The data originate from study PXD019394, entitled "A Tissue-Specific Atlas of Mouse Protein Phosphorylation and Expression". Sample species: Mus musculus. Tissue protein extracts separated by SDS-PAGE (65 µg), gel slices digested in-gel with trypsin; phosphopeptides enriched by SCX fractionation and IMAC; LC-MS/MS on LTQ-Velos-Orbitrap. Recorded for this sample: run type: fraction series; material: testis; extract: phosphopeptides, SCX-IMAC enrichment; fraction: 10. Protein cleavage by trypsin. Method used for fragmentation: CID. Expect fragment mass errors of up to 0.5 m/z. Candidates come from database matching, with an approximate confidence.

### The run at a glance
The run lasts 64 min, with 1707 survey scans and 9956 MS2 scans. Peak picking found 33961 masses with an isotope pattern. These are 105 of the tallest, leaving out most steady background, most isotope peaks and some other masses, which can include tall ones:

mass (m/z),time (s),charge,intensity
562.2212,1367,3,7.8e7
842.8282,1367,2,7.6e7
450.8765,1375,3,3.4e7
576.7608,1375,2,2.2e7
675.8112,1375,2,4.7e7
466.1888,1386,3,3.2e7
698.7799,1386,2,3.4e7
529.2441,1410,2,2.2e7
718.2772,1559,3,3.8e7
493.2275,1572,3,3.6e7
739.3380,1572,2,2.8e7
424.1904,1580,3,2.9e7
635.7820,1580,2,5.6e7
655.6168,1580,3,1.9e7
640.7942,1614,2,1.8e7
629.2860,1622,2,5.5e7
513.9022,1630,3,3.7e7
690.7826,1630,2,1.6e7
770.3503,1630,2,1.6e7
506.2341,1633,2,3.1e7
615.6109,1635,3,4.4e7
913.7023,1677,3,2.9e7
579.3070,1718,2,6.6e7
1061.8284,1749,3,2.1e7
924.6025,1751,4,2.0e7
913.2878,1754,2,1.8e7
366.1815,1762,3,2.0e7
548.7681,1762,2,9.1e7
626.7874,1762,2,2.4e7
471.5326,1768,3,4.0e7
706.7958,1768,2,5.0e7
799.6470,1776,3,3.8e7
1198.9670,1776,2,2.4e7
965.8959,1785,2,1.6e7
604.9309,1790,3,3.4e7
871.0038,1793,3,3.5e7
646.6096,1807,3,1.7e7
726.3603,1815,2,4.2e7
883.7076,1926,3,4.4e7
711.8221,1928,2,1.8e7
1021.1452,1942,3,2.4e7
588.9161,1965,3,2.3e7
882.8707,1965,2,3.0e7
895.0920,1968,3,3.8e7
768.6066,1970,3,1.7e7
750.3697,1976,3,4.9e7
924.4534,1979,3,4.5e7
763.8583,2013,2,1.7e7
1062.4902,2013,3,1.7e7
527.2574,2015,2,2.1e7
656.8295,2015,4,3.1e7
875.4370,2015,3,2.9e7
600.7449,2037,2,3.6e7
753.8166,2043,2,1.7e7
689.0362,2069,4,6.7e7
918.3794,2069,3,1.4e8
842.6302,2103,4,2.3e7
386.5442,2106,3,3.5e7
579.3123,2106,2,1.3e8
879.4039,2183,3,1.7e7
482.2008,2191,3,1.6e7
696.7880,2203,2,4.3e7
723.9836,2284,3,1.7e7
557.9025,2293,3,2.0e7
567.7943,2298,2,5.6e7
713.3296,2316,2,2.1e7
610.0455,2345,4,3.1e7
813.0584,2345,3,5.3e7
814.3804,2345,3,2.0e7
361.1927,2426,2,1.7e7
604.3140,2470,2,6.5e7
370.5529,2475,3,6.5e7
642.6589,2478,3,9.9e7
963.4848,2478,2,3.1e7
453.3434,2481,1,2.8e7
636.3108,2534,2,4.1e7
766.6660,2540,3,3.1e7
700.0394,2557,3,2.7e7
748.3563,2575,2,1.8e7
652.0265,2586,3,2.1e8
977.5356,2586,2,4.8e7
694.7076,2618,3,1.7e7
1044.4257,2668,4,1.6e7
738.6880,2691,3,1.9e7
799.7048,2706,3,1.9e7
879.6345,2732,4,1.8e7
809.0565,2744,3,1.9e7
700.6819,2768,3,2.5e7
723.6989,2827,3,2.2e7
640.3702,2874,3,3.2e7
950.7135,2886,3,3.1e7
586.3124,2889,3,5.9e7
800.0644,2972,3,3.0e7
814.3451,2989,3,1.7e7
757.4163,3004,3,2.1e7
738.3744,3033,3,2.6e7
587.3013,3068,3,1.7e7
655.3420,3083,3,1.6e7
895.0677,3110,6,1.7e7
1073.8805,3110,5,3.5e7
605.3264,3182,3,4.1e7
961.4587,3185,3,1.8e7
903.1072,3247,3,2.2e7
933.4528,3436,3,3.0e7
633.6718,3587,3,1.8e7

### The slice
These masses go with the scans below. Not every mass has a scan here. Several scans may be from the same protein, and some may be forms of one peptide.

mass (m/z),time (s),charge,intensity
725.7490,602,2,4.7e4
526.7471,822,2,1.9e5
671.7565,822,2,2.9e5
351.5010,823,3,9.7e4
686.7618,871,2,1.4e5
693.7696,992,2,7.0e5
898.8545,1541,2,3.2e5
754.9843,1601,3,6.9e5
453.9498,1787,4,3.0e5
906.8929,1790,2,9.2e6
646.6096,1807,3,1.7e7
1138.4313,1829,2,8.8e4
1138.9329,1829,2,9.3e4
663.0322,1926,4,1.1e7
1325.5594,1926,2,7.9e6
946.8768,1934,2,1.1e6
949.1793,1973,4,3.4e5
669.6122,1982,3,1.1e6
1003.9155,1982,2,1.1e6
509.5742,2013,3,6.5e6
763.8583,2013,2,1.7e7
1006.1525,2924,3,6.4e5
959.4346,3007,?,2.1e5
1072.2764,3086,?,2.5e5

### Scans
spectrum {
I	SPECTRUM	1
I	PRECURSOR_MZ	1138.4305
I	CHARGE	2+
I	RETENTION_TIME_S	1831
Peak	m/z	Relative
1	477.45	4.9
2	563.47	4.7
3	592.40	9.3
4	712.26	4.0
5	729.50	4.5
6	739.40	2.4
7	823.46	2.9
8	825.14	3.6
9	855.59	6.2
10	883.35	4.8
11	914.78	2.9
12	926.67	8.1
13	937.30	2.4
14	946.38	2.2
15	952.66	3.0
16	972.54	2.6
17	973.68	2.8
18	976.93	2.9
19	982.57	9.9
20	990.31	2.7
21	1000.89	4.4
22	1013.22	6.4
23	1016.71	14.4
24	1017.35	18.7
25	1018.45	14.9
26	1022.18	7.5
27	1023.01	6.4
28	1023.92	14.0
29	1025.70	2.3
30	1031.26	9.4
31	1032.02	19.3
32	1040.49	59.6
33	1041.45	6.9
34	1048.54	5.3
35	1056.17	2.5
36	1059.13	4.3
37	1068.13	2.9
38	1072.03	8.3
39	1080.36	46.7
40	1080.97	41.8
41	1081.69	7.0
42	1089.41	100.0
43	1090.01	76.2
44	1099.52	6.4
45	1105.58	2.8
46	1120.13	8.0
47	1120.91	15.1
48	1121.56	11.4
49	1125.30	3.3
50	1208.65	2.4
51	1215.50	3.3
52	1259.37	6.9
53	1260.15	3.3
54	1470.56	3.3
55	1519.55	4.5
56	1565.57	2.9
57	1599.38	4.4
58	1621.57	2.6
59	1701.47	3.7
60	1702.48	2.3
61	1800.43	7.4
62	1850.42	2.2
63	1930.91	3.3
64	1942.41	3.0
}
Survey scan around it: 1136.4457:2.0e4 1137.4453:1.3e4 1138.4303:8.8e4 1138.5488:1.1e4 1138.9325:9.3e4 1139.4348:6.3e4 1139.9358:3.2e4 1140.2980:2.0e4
Explained peaks:
477.45  y4
592.40  y5
729.50  b12-H3PO4^2
946.38  y8-NH3
1016.71  b17-H3PO4^2
1017.35  b8
1018.45  b8 iso1
1023.92  y16^2
1089.41  prec-H3PO4^2
1215.50  b10-H3PO4
1259.37  y10
1470.56  y12-H2O
1519.55  y13-H3PO4
1701.47  b14-H3PO4
1702.48  b14-H3PO4 iso1
Candidate: KTS[Phospho]FDENDS[Phospho]EELEDKDSK
Conf.: 0.80
Other possibilities: KTS[Phospho]FDENDSEELEDKDS[Phospho]K (confidence 0.10); KT[Phospho]SFDENDS[Phospho]EELEDKDSK (confidence 0.10)

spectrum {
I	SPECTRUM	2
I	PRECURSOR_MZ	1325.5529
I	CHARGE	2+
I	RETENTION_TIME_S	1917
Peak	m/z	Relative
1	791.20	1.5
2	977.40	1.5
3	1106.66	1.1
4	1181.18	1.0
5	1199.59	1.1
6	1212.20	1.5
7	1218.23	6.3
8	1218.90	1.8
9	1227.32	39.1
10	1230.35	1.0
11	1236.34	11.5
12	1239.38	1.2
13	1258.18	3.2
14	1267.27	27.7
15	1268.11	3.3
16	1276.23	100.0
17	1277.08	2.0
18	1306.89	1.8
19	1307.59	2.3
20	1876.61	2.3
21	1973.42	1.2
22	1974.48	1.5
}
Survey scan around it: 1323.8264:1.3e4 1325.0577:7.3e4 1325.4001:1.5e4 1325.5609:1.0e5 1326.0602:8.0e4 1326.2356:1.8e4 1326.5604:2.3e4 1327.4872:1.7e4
Explained peaks:
791.20  y7
977.40  y9
1276.23  prec-H3PO4^2
Candidate: TARPN[Deamidated]SEAPLS[Phospho]GS[Phospho]EDADDSNKLSK
Conf.: 0.25
Other possibilities: TARPNSEAPLS[Phospho]GS[Phospho]EDADDSNKLSK as its M+1 isotope (confidence 0.10); TARPNS[Phospho]EAPLSGS[Phospho]EDADDSNKLSK as its M+1 isotope (confidence 0.10); something unlisted (confidence 0.55)

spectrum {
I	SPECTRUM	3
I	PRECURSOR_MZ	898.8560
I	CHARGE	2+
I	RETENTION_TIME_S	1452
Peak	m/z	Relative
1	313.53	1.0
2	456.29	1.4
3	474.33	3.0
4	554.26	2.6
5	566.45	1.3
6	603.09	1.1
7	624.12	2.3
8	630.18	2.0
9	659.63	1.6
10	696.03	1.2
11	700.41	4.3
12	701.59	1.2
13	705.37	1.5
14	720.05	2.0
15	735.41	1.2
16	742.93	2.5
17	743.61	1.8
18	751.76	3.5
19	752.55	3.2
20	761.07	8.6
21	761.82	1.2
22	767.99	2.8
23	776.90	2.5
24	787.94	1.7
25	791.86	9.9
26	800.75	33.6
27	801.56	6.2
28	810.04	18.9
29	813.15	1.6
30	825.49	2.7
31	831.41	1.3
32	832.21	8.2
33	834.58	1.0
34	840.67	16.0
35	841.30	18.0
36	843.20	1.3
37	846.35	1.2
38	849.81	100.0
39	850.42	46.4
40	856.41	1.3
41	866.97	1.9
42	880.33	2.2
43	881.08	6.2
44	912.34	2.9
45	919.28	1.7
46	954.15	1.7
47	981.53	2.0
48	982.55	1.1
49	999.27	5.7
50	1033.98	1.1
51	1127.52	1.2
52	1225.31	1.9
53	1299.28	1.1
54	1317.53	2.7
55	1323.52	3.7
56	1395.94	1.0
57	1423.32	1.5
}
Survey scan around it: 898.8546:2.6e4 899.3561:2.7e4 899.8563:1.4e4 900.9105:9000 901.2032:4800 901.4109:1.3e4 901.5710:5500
Explained peaks:
474.33  y4
700.41  y6
701.59  y6 iso1
742.93  y12^2
776.90  b13-H3PO4^2
825.49  b6-H2O
832.21  b7-H3PO4
849.81  prec-H3PO4^2
856.41  y8-H3PO4
912.34  b7-H2O
999.27  b8-H3PO4
1317.53  y11
1323.52  b10
Candidate: RRS[Phospho]PS[Phospho]VSS[Phospho]PEPTEK
Conf.: 0.75
Other possibilities: RRS[Phospho]PSVS[Phospho]S[Phospho]PEPTEK (confidence 0.10)

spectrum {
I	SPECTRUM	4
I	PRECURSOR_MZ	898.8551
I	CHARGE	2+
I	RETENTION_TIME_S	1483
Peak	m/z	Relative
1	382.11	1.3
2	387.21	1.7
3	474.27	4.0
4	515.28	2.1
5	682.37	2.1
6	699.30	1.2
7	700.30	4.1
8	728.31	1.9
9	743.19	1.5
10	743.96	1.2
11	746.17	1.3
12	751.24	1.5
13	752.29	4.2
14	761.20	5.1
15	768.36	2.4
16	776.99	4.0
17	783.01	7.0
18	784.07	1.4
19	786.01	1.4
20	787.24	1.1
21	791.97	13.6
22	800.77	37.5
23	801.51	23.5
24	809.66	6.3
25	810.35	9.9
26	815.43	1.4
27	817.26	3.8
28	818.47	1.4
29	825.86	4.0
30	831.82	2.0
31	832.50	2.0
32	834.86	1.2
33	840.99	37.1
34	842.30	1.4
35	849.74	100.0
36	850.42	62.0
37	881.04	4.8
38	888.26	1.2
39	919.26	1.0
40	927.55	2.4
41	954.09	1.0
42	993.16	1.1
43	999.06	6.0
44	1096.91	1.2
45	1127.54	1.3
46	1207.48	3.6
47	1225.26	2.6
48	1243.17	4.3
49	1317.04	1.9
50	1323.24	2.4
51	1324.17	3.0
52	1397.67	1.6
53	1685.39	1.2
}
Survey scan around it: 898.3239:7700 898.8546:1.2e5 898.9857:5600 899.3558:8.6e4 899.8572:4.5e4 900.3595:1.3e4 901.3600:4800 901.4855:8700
Explained peaks: none made
Candidate: no reliable match

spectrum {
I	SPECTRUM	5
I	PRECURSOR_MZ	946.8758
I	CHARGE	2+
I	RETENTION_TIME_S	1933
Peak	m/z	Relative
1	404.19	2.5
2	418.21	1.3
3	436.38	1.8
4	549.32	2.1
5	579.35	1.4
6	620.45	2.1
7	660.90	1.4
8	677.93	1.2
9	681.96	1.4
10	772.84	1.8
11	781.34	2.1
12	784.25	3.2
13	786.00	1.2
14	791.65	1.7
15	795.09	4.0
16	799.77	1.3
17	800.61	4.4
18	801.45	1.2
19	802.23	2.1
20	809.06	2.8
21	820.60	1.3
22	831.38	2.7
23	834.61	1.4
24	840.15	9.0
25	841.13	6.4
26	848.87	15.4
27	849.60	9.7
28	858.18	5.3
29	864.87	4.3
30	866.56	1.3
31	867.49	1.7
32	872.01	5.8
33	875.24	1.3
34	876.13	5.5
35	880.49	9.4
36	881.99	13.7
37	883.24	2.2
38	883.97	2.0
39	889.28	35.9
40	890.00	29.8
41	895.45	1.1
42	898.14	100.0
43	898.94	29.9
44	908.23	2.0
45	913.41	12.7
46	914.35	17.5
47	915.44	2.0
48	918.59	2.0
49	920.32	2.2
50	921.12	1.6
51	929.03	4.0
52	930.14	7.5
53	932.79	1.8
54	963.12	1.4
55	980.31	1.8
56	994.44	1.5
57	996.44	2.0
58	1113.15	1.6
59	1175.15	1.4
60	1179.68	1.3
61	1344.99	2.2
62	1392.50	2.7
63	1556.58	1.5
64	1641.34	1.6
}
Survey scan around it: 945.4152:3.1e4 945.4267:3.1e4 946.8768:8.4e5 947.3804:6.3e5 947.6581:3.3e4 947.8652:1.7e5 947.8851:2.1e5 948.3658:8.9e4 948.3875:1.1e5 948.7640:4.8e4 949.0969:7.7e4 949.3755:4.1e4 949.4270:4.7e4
Explained peaks:
549.32  y5
620.45  y6
781.34  b6-H2O
890.00  y15^2
898.14  prec-H3PO4^2
913.41  y9
996.44  y10-H3PO4
Candidate: NHS[Phospho]GS[Phospho]RT[Phospho]PPVALSSSR
Conf.: 0.70
Other possibilities: something unlisted (confidence 0.30)

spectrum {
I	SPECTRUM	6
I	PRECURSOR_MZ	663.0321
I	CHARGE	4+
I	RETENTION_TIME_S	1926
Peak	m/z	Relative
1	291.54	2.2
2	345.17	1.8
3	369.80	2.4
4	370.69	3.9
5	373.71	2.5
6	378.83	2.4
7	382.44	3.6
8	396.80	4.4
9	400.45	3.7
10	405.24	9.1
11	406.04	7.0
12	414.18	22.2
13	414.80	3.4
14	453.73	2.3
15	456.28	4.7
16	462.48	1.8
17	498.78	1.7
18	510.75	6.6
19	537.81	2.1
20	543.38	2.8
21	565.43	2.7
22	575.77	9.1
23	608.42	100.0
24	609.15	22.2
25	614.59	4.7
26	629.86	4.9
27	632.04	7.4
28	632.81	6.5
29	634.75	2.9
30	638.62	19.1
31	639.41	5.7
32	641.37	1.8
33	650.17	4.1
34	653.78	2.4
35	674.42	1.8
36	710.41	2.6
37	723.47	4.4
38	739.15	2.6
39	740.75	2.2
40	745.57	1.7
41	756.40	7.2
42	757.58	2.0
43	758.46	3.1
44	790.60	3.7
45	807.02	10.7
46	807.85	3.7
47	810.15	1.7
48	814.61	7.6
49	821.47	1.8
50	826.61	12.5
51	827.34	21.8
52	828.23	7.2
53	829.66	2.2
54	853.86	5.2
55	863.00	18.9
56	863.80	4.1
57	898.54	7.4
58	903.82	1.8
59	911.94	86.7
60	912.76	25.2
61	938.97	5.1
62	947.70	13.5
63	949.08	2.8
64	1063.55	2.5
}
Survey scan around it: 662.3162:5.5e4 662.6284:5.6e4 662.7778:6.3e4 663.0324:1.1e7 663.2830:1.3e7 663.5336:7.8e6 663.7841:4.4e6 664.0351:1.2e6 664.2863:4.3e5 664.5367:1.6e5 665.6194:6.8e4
Explained peaks:
405.24  b8-H2O^2
414.18  b8^2
575.77  y16-H3PO4^3 or y15^3
608.42  y16^3
609.15  b6-H2O
638.62  prec-H3PO4^4
723.47  y13^2
756.40  b7
757.58  b7 iso1
807.02  y14^2
826.61  y22^3
827.34  b8
828.23  b8 iso1
898.54  y17-H3PO4^2
911.94  y16^2
947.70  y17^2
1063.55  y20-H3PO4^2
Candidate: TARPNSEAPLS[Phospho]GS[Phospho]EDADDSNKLSK
Conf.: 0.25
Other possibilities: TARPNSEAPLS[Phospho]GSEDADDSNKLS[Phospho]K (confidence 0.20); TARPNSEAPLSGSEDADDS[Phospho]NKLS[Phospho]K (confidence 0.15); TARPNSEAPLS[Phospho]GSEDADDS[Phospho]NKLSK (confidence 0.15); something unlisted (confidence 0.25)

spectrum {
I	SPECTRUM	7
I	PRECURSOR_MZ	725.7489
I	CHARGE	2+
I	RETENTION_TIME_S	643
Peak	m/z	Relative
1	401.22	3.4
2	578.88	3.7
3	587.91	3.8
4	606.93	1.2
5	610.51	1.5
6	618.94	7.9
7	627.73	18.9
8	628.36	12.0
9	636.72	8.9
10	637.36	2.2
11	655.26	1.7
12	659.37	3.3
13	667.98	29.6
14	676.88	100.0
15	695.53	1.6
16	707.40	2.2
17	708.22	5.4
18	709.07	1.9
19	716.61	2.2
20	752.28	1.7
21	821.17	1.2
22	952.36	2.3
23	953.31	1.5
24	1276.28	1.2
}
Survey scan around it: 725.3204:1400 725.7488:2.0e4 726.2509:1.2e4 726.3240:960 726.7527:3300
Explained peaks:
401.22  y3
637.36  y5-H2O
676.88  prec-H3PO4^2
716.61  prec-H2O^2
821.17  y7-H3PO4
952.36  b8-H3PO4
953.31  b8-H3PO4 iso1
1276.28  b10
Candidate: ARS[Phospho]HS[Phospho]PSS[Phospho]PER
Conf.: 0.60
Other possibilities: ARS[Phospho]HS[Phospho]PS[Phospho]SPER (confidence 0.10); ARS[Phospho]HSPS[Phospho]S[Phospho]PER (confidence 0.10); ARSHS[Phospho]PS[Phospho]S[Phospho]PER (confidence 0.10)

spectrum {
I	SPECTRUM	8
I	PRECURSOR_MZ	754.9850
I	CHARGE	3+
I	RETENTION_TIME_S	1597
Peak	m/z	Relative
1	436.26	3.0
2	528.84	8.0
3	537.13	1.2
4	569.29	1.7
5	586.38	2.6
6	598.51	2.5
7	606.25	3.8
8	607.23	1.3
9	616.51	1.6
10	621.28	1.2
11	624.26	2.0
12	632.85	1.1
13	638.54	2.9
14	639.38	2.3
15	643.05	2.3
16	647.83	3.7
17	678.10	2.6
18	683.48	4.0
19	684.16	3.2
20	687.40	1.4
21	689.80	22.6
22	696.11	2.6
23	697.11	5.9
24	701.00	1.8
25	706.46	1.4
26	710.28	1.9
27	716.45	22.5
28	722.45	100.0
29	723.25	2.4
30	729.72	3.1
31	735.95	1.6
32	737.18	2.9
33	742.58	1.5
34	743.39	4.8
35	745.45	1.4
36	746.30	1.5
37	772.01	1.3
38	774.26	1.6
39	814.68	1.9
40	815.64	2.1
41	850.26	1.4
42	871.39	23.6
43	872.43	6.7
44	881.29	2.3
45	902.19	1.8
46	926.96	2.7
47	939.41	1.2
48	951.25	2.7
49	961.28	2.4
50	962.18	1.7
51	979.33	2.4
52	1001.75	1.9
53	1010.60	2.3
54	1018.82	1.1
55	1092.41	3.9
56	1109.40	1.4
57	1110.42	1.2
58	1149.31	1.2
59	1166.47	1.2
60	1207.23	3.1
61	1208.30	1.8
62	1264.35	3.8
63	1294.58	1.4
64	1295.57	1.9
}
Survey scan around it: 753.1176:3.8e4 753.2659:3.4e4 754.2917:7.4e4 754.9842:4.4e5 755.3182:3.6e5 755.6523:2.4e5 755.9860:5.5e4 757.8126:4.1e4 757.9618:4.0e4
Explained peaks:
436.26  y8^2
528.84  y10^2
586.38  y11^2
643.05  y12^2
647.83  b12-H3PO4^2
696.11  b13-H3PO4^2
722.45  prec-H3PO4^3
871.39  y8
872.43  y8 iso1
881.29  b8-H3PO4
926.96  y17^2
979.33  b8
1010.60  y18^2
1092.41  b9
1109.40  b10-H3PO4
1110.42  b10-H3PO4 iso1
1207.23  b10
1208.30  b10 iso1
1264.35  b11
Candidate: SRS[Phospho]GS[Phospho]SQELDGKPSASPQER
Conf.: 0.45
Other possibilities: S[Phospho]RSGS[Phospho]SQELDGKPSASPQER (confidence 0.20); S[Phospho]RS[Phospho]GSSQELDGKPSASPQER (confidence 0.10); SRS[Phospho]GSS[Phospho]QELDGKPSASPQER (confidence 0.10)

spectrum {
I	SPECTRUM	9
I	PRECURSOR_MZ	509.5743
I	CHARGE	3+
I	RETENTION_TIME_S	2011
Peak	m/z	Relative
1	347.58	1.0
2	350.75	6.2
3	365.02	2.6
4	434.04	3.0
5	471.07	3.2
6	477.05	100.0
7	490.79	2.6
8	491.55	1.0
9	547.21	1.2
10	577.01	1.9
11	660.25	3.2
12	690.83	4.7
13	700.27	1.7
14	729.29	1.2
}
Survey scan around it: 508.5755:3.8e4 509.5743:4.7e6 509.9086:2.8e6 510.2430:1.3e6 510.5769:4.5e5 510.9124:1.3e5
Explained peaks:
350.75  y6^2
365.02  b7-H3PO4^2
434.04  y7^2
477.05  prec-H3PO4^3
490.79  y8^2
547.21  b5
660.25  b6
690.83  b12^2
700.27  y6
729.29  b7-H3PO4
Candidate: RSSSELS[Phospho]PEVVEK
Conf.: 0.90

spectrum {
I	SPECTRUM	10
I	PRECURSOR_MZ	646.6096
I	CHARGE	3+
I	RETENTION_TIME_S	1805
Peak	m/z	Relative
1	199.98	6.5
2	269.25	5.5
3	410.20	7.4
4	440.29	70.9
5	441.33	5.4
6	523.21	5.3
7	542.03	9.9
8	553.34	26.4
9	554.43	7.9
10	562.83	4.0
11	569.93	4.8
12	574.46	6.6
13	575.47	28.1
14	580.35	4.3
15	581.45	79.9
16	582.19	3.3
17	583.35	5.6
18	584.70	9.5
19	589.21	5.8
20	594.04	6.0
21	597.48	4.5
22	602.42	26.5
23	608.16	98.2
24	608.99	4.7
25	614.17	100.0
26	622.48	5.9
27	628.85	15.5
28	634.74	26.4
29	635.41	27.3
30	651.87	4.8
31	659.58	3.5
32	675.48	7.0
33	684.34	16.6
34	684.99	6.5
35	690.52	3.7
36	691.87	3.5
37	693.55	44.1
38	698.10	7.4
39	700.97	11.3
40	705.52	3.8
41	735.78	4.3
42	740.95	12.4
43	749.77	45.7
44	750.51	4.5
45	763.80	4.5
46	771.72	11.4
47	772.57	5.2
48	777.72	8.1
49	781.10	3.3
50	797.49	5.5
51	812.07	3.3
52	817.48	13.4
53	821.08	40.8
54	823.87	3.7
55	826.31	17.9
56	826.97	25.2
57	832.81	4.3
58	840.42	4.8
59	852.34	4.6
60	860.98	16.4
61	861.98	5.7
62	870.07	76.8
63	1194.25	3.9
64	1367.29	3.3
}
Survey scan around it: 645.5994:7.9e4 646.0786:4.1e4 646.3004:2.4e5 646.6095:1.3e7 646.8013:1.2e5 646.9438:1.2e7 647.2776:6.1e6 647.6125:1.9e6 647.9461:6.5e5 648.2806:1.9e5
Explained peaks:
199.98  b2
269.25  b3-H2O
440.29  y4
441.33  y4 iso1
542.03  b6-H2O
553.34  y5
554.43  y5 iso1
614.17  prec-H3PO4^3
684.34  b12-H2O^2
693.55  b12^2
700.97  b13-H3PO4^2
740.95  b13-H2O^2
749.77  b13^2
777.72  y14-H3PO4^2
817.48  y14-H2O^2
821.08  y15-H3PO4^2
826.31  y14^2
860.98  y15-H2O^2
870.07  y15^2
Candidate: AQSGTDS[Phospho]S[Phospho]PEHKIPAPR
Conf.: 0.70
Other possibilities: AQSGT[Phospho]DSS[Phospho]PEHKIPAPR (confidence 0.20); AQSGT[Phospho]DS[Phospho]SPEHKIPAPR (confidence 0.10)

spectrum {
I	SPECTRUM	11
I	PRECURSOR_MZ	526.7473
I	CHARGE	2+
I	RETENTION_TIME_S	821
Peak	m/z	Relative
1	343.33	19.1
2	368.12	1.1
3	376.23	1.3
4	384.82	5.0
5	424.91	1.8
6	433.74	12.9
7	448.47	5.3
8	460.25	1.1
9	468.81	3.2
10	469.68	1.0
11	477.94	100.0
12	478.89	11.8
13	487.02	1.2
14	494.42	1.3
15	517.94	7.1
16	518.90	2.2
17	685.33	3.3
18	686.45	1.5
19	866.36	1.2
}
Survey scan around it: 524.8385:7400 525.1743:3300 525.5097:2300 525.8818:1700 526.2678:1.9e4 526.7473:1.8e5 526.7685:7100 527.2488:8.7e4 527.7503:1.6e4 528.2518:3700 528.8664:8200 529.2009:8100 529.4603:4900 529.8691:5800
Explained peaks:
343.33  y5^2
384.82  y6-H3PO4^2
433.74  y6^2
460.25  y3
477.94  prec-H3PO4^2
517.94  prec-H2O^2
685.33  y5
686.45  y5 iso1
Candidate: SVT[Phospho]PQRER
Conf.: 0.90

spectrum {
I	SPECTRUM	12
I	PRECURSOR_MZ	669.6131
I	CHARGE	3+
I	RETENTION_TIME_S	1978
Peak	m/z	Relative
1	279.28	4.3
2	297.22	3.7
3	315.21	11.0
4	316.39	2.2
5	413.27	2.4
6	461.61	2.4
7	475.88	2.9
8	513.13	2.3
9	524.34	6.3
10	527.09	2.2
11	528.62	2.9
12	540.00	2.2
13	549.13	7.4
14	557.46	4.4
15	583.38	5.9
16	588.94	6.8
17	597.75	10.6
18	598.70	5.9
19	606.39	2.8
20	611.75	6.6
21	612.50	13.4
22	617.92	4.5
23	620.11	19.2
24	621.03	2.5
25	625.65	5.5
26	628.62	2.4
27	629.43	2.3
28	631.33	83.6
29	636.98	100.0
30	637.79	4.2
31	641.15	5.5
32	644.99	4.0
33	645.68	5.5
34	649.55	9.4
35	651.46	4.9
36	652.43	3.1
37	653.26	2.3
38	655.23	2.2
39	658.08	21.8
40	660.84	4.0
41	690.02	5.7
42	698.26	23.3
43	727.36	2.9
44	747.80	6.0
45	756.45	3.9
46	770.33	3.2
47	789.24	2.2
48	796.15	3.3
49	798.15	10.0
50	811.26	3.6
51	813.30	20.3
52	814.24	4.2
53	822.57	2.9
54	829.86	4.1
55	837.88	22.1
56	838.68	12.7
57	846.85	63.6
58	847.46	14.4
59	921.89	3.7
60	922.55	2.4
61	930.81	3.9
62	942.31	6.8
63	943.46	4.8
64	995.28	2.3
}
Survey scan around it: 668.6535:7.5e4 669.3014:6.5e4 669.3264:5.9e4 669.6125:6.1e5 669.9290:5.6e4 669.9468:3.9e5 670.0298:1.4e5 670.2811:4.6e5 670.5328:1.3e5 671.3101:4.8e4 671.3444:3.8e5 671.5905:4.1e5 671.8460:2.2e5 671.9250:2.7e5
Explained peaks:
297.22  b3-H2O
315.21  b3
597.75  b11^2
606.39  b12-H3PO4^2
612.50  b6
636.98  prec-H3PO4^3
649.55  y12-H3PO4^2
655.23  b12^2
698.26  y6
727.36  b7
747.80  y13^2
770.33  b14^2
798.15  y14^2 or y15-H3PO4^2
813.30  y7
814.24  y7 iso1
837.88  y15-H2O^2
846.85  y15^2
942.31  y8
943.46  y8 iso1
Candidate: KSVPTVDS[Phospho]GNEDDDSSFK
Conf.: 0.99

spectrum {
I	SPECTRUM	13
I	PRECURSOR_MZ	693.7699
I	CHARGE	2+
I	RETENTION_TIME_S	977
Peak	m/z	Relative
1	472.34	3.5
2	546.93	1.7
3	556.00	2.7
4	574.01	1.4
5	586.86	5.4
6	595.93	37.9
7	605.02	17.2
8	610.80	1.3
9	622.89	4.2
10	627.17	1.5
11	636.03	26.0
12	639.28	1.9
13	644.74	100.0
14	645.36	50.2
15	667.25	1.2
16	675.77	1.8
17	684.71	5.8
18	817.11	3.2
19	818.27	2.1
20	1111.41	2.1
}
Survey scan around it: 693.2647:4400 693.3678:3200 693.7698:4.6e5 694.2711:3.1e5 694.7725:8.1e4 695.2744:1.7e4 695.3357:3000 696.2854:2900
Explained peaks:
472.34  y4
644.74  prec-H3PO4^2
684.71  prec-H2O^2
817.11  b6-H3PO4
818.27  b6-H3PO4 iso1
1111.41  b8
Candidate: S[Phospho]RS[Phospho]RTS[Phospho]PVTR
Conf.: 0.40
Other possibilities: S[Phospho]RSRT[Phospho]S[Phospho]PVTR (confidence 0.15); SRS[Phospho]RT[Phospho]S[Phospho]PVTR (confidence 0.10); something unlisted (confidence 0.35)

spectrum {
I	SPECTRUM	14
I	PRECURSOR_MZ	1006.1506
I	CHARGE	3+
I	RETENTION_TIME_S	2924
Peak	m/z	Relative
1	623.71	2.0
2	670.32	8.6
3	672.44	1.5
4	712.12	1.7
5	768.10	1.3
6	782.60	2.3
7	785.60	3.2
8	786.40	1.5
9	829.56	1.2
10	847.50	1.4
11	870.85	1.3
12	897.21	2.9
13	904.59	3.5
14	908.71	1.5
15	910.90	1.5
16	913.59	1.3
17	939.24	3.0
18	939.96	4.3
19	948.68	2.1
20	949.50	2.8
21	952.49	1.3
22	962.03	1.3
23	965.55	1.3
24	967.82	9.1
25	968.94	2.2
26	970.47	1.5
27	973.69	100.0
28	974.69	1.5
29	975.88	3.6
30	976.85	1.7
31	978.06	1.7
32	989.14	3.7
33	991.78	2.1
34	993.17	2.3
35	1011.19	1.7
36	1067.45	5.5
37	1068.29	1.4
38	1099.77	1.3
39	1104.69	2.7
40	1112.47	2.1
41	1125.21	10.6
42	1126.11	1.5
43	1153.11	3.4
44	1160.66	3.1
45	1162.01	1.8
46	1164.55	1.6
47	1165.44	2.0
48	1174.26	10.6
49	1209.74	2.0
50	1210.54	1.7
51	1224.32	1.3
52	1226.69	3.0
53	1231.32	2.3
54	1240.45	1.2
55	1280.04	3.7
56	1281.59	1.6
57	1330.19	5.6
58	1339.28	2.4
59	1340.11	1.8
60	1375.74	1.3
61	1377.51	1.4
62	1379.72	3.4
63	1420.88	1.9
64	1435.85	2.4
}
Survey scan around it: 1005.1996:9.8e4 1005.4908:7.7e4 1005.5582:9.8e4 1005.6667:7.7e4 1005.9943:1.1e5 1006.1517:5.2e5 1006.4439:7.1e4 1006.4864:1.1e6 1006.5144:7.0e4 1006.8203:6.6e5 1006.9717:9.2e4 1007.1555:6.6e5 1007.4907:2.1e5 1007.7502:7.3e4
Explained peaks:
670.32  y6
785.60  y7
786.40  y7 iso1
897.21  y17^2
904.59  b16-H3PO4^2
939.96  b17-H3PO4^2
973.69  prec-H3PO4^3
989.14  b17^2
1125.21  b21-H3PO4^2
1153.11  y21^2
1160.66  y22-H3PO4^2
1174.26  b21^2
1226.69  y12
1231.32  b23-H3PO4^2
1280.04  b23^2
1330.19  b25-H3PO4^2
1339.28  y25-H3PO4^2
1435.85  b26^2
Candidate: IKEEVLS[Phospho]ESETEAHQDAAALDPDVVIK
Conf.: 0.50
Other possibilities: IKEEVLSES[Phospho]ETEAHQDAAALDPDVVIK (confidence 0.30); IKEEVLSESET[Phospho]EAHQDAAALDPDVVIK (confidence 0.15)

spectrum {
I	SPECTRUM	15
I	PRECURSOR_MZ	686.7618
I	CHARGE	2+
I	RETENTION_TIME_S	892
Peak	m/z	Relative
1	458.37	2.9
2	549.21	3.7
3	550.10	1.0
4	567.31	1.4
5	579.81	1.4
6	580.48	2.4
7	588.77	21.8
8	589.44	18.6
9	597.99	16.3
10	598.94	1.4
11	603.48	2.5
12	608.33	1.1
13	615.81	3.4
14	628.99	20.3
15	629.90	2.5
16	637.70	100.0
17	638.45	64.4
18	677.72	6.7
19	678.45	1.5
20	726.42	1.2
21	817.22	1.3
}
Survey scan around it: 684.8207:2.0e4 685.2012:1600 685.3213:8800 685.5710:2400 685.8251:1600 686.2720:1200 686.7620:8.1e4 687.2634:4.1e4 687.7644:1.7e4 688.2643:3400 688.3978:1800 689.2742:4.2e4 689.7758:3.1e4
Explained peaks:
458.37  y4
549.21  b4-H3PO4
550.10  b4-H3PO4 iso1
603.48  y9^2
628.99  b4-H2O
629.90  b4-H2O iso1
637.70  prec-H3PO4^2
677.72  prec-H2O^2
817.22  b6-H3PO4
Candidate: S[Phospho]RS[Phospho]RTS[Phospho]PVSR
Conf.: 0.45
Other possibilities: S[Phospho]RSRT[Phospho]S[Phospho]PVSR (confidence 0.05); something unlisted (confidence 0.50)

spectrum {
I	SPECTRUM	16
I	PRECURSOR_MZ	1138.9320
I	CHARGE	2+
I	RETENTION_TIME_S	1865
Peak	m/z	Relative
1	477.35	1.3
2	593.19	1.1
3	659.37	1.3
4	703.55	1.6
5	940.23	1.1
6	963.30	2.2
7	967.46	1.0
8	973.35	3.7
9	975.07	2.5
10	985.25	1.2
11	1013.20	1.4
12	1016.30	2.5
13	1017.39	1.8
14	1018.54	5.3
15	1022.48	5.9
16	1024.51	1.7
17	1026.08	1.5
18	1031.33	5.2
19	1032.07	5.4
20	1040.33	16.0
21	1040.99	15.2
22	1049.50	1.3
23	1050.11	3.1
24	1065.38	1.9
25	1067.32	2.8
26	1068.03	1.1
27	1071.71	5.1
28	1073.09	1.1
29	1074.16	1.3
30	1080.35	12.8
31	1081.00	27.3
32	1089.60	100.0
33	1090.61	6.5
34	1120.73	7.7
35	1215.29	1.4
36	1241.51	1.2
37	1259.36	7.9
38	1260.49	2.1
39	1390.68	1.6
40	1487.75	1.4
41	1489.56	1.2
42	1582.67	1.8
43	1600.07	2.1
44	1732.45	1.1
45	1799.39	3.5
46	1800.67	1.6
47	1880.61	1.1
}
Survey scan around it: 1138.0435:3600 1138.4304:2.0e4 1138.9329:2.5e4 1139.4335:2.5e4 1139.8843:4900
Explained peaks:
963.30  y8
975.07  y16-H3PO4^2
1016.30  b17-H3PO4^2
1089.60  prec-H3PO4^2
1215.29  b10-H3PO4
1259.36  y10
1260.49  y10 iso1
1799.39  b14
Candidate: KTS[Phospho]FDENDS[Phospho]EELEDKDSK as its M+1 isotope
Conf.: 0.65
Other possibilities: KT[Phospho]SFDENDS[Phospho]EELEDKDSK as its M+1 isotope (confidence 0.05); something unlisted (confidence 0.30)

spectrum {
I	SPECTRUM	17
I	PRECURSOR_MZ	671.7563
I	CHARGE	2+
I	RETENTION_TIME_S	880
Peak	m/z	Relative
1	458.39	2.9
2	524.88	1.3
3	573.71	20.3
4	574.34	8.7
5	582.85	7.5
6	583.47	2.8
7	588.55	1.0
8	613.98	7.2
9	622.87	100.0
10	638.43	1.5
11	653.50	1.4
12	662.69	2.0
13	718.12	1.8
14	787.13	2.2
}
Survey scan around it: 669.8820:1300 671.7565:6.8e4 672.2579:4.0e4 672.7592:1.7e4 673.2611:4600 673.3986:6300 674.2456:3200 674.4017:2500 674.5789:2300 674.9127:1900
Explained peaks:
458.39  y4
622.87  prec-H3PO4^2
787.13  b6-H3PO4
Candidate: S[Phospho]RS[Phospho]RAS[Phospho]PVSR
Conf.: 0.40
Other possibilities: S[Phospho]RSRAS[Phospho]PVS[Phospho]R (confidence 0.05); something unlisted (confidence 0.55)

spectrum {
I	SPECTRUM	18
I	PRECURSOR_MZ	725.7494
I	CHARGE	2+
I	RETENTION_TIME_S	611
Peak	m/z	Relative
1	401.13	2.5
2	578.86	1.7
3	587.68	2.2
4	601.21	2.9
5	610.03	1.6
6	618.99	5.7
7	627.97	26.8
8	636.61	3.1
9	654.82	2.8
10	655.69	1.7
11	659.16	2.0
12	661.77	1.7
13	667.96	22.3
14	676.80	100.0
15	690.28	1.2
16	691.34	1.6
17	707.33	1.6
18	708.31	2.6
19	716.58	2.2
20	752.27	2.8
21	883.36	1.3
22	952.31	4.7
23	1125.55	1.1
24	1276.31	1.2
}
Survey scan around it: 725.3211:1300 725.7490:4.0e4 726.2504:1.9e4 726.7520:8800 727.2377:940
Explained peaks:
401.13  y3
601.21  b5-H3PO4
676.80  prec-H3PO4^2
716.58  prec-H2O^2
752.27  y6
952.31  b8-H3PO4
1276.31  b10
Candidate: ARS[Phospho]HS[Phospho]PSS[Phospho]PER
Conf.: 0.75
Other possibilities: ARSHS[Phospho]PS[Phospho]S[Phospho]PER (confidence 0.10); something unlisted (confidence 0.15)

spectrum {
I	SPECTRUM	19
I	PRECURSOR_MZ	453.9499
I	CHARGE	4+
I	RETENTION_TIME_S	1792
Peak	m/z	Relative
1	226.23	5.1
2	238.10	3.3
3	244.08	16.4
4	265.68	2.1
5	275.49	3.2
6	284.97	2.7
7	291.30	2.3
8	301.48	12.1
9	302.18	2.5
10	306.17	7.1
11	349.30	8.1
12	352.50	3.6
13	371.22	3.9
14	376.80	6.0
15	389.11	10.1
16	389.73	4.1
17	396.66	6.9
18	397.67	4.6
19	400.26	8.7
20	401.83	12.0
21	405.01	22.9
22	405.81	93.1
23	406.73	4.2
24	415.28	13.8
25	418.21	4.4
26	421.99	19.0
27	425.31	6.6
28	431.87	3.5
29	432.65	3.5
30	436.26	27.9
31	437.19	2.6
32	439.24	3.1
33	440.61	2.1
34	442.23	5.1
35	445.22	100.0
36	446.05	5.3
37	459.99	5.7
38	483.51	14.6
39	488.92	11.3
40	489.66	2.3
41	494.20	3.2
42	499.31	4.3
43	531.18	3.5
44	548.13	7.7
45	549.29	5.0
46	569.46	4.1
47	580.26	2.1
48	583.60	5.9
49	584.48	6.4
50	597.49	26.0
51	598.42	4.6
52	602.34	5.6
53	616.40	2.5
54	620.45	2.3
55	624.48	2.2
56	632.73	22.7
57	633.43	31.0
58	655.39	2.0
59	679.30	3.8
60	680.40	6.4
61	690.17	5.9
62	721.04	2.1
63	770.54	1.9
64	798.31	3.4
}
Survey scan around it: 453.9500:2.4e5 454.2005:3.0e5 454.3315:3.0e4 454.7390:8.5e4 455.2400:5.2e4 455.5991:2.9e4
Explained peaks:
244.08  y2-H2O
349.30  y3
401.83  b7-H3PO4^2
436.26  y4
437.19  y4 iso1
488.92  b13^3 or y14-H3PO4^3
597.49  b10^2
632.73  b11^2
Candidate: NHS[Phospho]GSRT[Phospho]PPVALSSSR
Conf.: 0.40
Other possibilities: NHS[Phospho]GS[Phospho]RTPPVALSSSR (confidence 0.35); NHSGS[Phospho]RT[Phospho]PPVALSSSR (confidence 0.20)

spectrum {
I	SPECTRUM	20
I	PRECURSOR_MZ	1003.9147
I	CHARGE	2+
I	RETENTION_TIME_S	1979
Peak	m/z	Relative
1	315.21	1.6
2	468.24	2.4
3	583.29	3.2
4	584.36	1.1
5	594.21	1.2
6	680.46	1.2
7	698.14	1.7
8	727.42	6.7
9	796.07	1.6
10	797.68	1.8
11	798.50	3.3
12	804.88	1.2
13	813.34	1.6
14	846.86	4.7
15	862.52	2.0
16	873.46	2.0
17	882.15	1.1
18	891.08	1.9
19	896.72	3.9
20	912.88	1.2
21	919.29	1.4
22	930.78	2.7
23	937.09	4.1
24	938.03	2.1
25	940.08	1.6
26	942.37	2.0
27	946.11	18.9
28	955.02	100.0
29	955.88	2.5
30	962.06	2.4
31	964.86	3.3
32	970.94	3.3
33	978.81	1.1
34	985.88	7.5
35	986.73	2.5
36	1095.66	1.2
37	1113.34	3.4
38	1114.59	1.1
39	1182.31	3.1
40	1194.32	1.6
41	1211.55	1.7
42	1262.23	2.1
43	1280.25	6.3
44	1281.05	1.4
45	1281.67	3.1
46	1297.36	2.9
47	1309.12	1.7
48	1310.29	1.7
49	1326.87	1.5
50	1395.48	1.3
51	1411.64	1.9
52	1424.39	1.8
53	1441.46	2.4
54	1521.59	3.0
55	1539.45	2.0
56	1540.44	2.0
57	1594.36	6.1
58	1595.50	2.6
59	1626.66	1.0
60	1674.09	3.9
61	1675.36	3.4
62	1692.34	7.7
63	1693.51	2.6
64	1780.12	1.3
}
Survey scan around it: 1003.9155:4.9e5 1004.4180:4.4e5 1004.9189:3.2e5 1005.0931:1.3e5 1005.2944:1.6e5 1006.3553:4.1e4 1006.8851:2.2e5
Same neutral mass as scan 12, at another charge and at about the same time. Shared peaks include scan 12's b7, y8 and y15^2.
Explained peaks:
468.24  y4
583.29  y5
727.42  b7
846.86  y15^2
942.37  y8
955.02  prec-H3PO4^2
1113.34  y10
1182.31  y11-H3PO4
1211.55  b12-H3PO4
1262.23  y11-H2O
1280.25  y11
1281.05  y11 iso1
1297.36  y12-H3PO4
1441.46  b14-H3PO4
1521.59  b14-H2O
Candidate: KSVPTVDS[Phospho]GNEDDDSSFK
Conf.: 0.99

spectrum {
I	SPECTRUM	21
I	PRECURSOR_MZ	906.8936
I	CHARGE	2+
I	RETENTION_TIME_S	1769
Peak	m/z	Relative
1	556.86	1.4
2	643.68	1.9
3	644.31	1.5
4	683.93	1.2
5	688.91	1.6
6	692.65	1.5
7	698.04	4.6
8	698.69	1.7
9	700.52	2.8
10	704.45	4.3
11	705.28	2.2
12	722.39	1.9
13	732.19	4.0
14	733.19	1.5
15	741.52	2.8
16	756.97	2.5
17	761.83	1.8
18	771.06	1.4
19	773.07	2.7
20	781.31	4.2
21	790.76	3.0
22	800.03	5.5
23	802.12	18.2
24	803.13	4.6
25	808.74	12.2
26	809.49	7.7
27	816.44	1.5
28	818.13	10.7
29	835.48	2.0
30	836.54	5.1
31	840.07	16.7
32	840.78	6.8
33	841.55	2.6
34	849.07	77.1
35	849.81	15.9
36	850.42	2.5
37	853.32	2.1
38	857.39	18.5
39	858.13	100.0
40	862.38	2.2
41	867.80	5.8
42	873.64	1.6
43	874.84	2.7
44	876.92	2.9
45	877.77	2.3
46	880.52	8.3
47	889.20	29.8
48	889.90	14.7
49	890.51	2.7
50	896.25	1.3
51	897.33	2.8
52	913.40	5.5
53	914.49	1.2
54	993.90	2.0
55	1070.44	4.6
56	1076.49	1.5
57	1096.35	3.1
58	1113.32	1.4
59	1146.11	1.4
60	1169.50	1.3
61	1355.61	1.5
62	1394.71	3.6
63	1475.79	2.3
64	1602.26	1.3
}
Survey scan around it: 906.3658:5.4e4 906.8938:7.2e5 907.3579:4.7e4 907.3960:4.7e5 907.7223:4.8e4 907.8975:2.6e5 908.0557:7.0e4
Explained peaks:
722.39  b7-H3PO4
802.12  b7-H2O
803.13  b7-H2O iso1
849.81  y15^2
858.13  prec-H3PO4^2
1076.49  y10-H3PO4
1096.35  b10-NH3
Candidate: NHSGSRT[Phospho]PPVALS[Phospho]SSR
Conf.: 0.20
Other possibilities: NHSGSRT[Phospho]PPVALSSS[Phospho]R (confidence 0.15); NHSGSRT[Phospho]PPVALSS[Phospho]SR (confidence 0.10); NHS[Phospho]GSRTPPVALS[Phospho]SSR (confidence 0.10); something unlisted (confidence 0.45)

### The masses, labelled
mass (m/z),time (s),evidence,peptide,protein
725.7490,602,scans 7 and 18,ARS[Phospho]HS[Phospho]PSS[Phospho]PER (site uncertain),Srrm2
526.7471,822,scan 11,SVT[Phospho]PQRER,Srrm2
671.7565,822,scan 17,S[Phospho]RS[Phospho]RAS[Phospho]PVSR (only a guess),"Srrm2, if the peptide is right"
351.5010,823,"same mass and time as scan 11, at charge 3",SVT[Phospho]PQRER,Srrm2
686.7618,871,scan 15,S[Phospho]RS[Phospho]RTS[Phospho]PVSR (only a guess),"Srrm2, if the peptide is right"
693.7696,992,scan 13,S[Phospho]RS[Phospho]RTS[Phospho]PVTR (only a guess),"Srrm2, if the peptide is right"
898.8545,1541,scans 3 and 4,RRS[Phospho]PS[Phospho]VSS[Phospho]PEPTEK (site uncertain),Srrm2
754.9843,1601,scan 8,SRS[Phospho]GS[Phospho]SQELDGKPSASPQER (site uncertain),Srrm2
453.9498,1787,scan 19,NHS[Phospho]GSRT[Phospho]PPVALSSSR (site uncertain),Srrm2
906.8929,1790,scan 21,NHSGSRT[Phospho]PPVALS[Phospho]SSR (only a guess),"Srrm2, if the peptide is right"
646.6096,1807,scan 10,AQSGTDS[Phospho]S[Phospho]PEHKIPAPR (site uncertain),Srrm2
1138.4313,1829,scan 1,KTS[Phospho]FDENDS[Phospho]EELEDKDSK (site uncertain),Eif5b
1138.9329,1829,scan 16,KTS[Phospho]FDENDS[Phospho]EELEDKDSK as its M+1 isotope (uncertain),"Eif5b, if the peptide is right"
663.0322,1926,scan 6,TARPNSEAPLS[Phospho]GS[Phospho]EDADDSNKLSK (only a guess),"Eif5b, if the peptide is right"
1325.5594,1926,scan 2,TARPN[Deamidated]SEAPLS[Phospho]GS[Phospho]EDADDSNKLSK (only a guess),"Eif5b, if the peptide is right"
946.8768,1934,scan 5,NHS[Phospho]GS[Phospho]RT[Phospho]PPVALSSSR (uncertain),"Srrm2, if the peptide is right"
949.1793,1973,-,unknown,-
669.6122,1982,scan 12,KSVPTVDS[Phospho]GNEDDDSSFK,Eif5b
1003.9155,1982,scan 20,KSVPTVDS[Phospho]GNEDDDSSFK,Eif5b
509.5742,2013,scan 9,RSSSELS[Phospho]PEVVEK,Srrm2
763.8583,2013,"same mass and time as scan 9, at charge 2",RSSSELS[Phospho]PEVVEK,Srrm2
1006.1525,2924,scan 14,IKEEVLS[Phospho]ESETEAHQDAAALDPDVVIK (site uncertain),Anapc4
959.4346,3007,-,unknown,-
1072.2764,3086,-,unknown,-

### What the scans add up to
- Scans 1, 12 and 20: 2 peptides of Eukaryotic translation initiation factor 5B (Eif5b, Q05D44). These scans cover residues 106-123 and 208-225 of its 1216 residues. Scans 2, 6 and 16 may belong here too.
- Scans 3, 7, 8, 9, 10, 11, 18 and 19: 7 peptides of Serine/arginine repetitive matrix protein 2 (Srrm2, Q8BTI8). These scans cover residues 1337-1349, 1451-1461, 1465-1472, 1493-1512, 1570-1586, 1681-1694 and 2050-2065 of its 2703 residues. Scans 5, 13, 15, 17 and 21 may belong here too.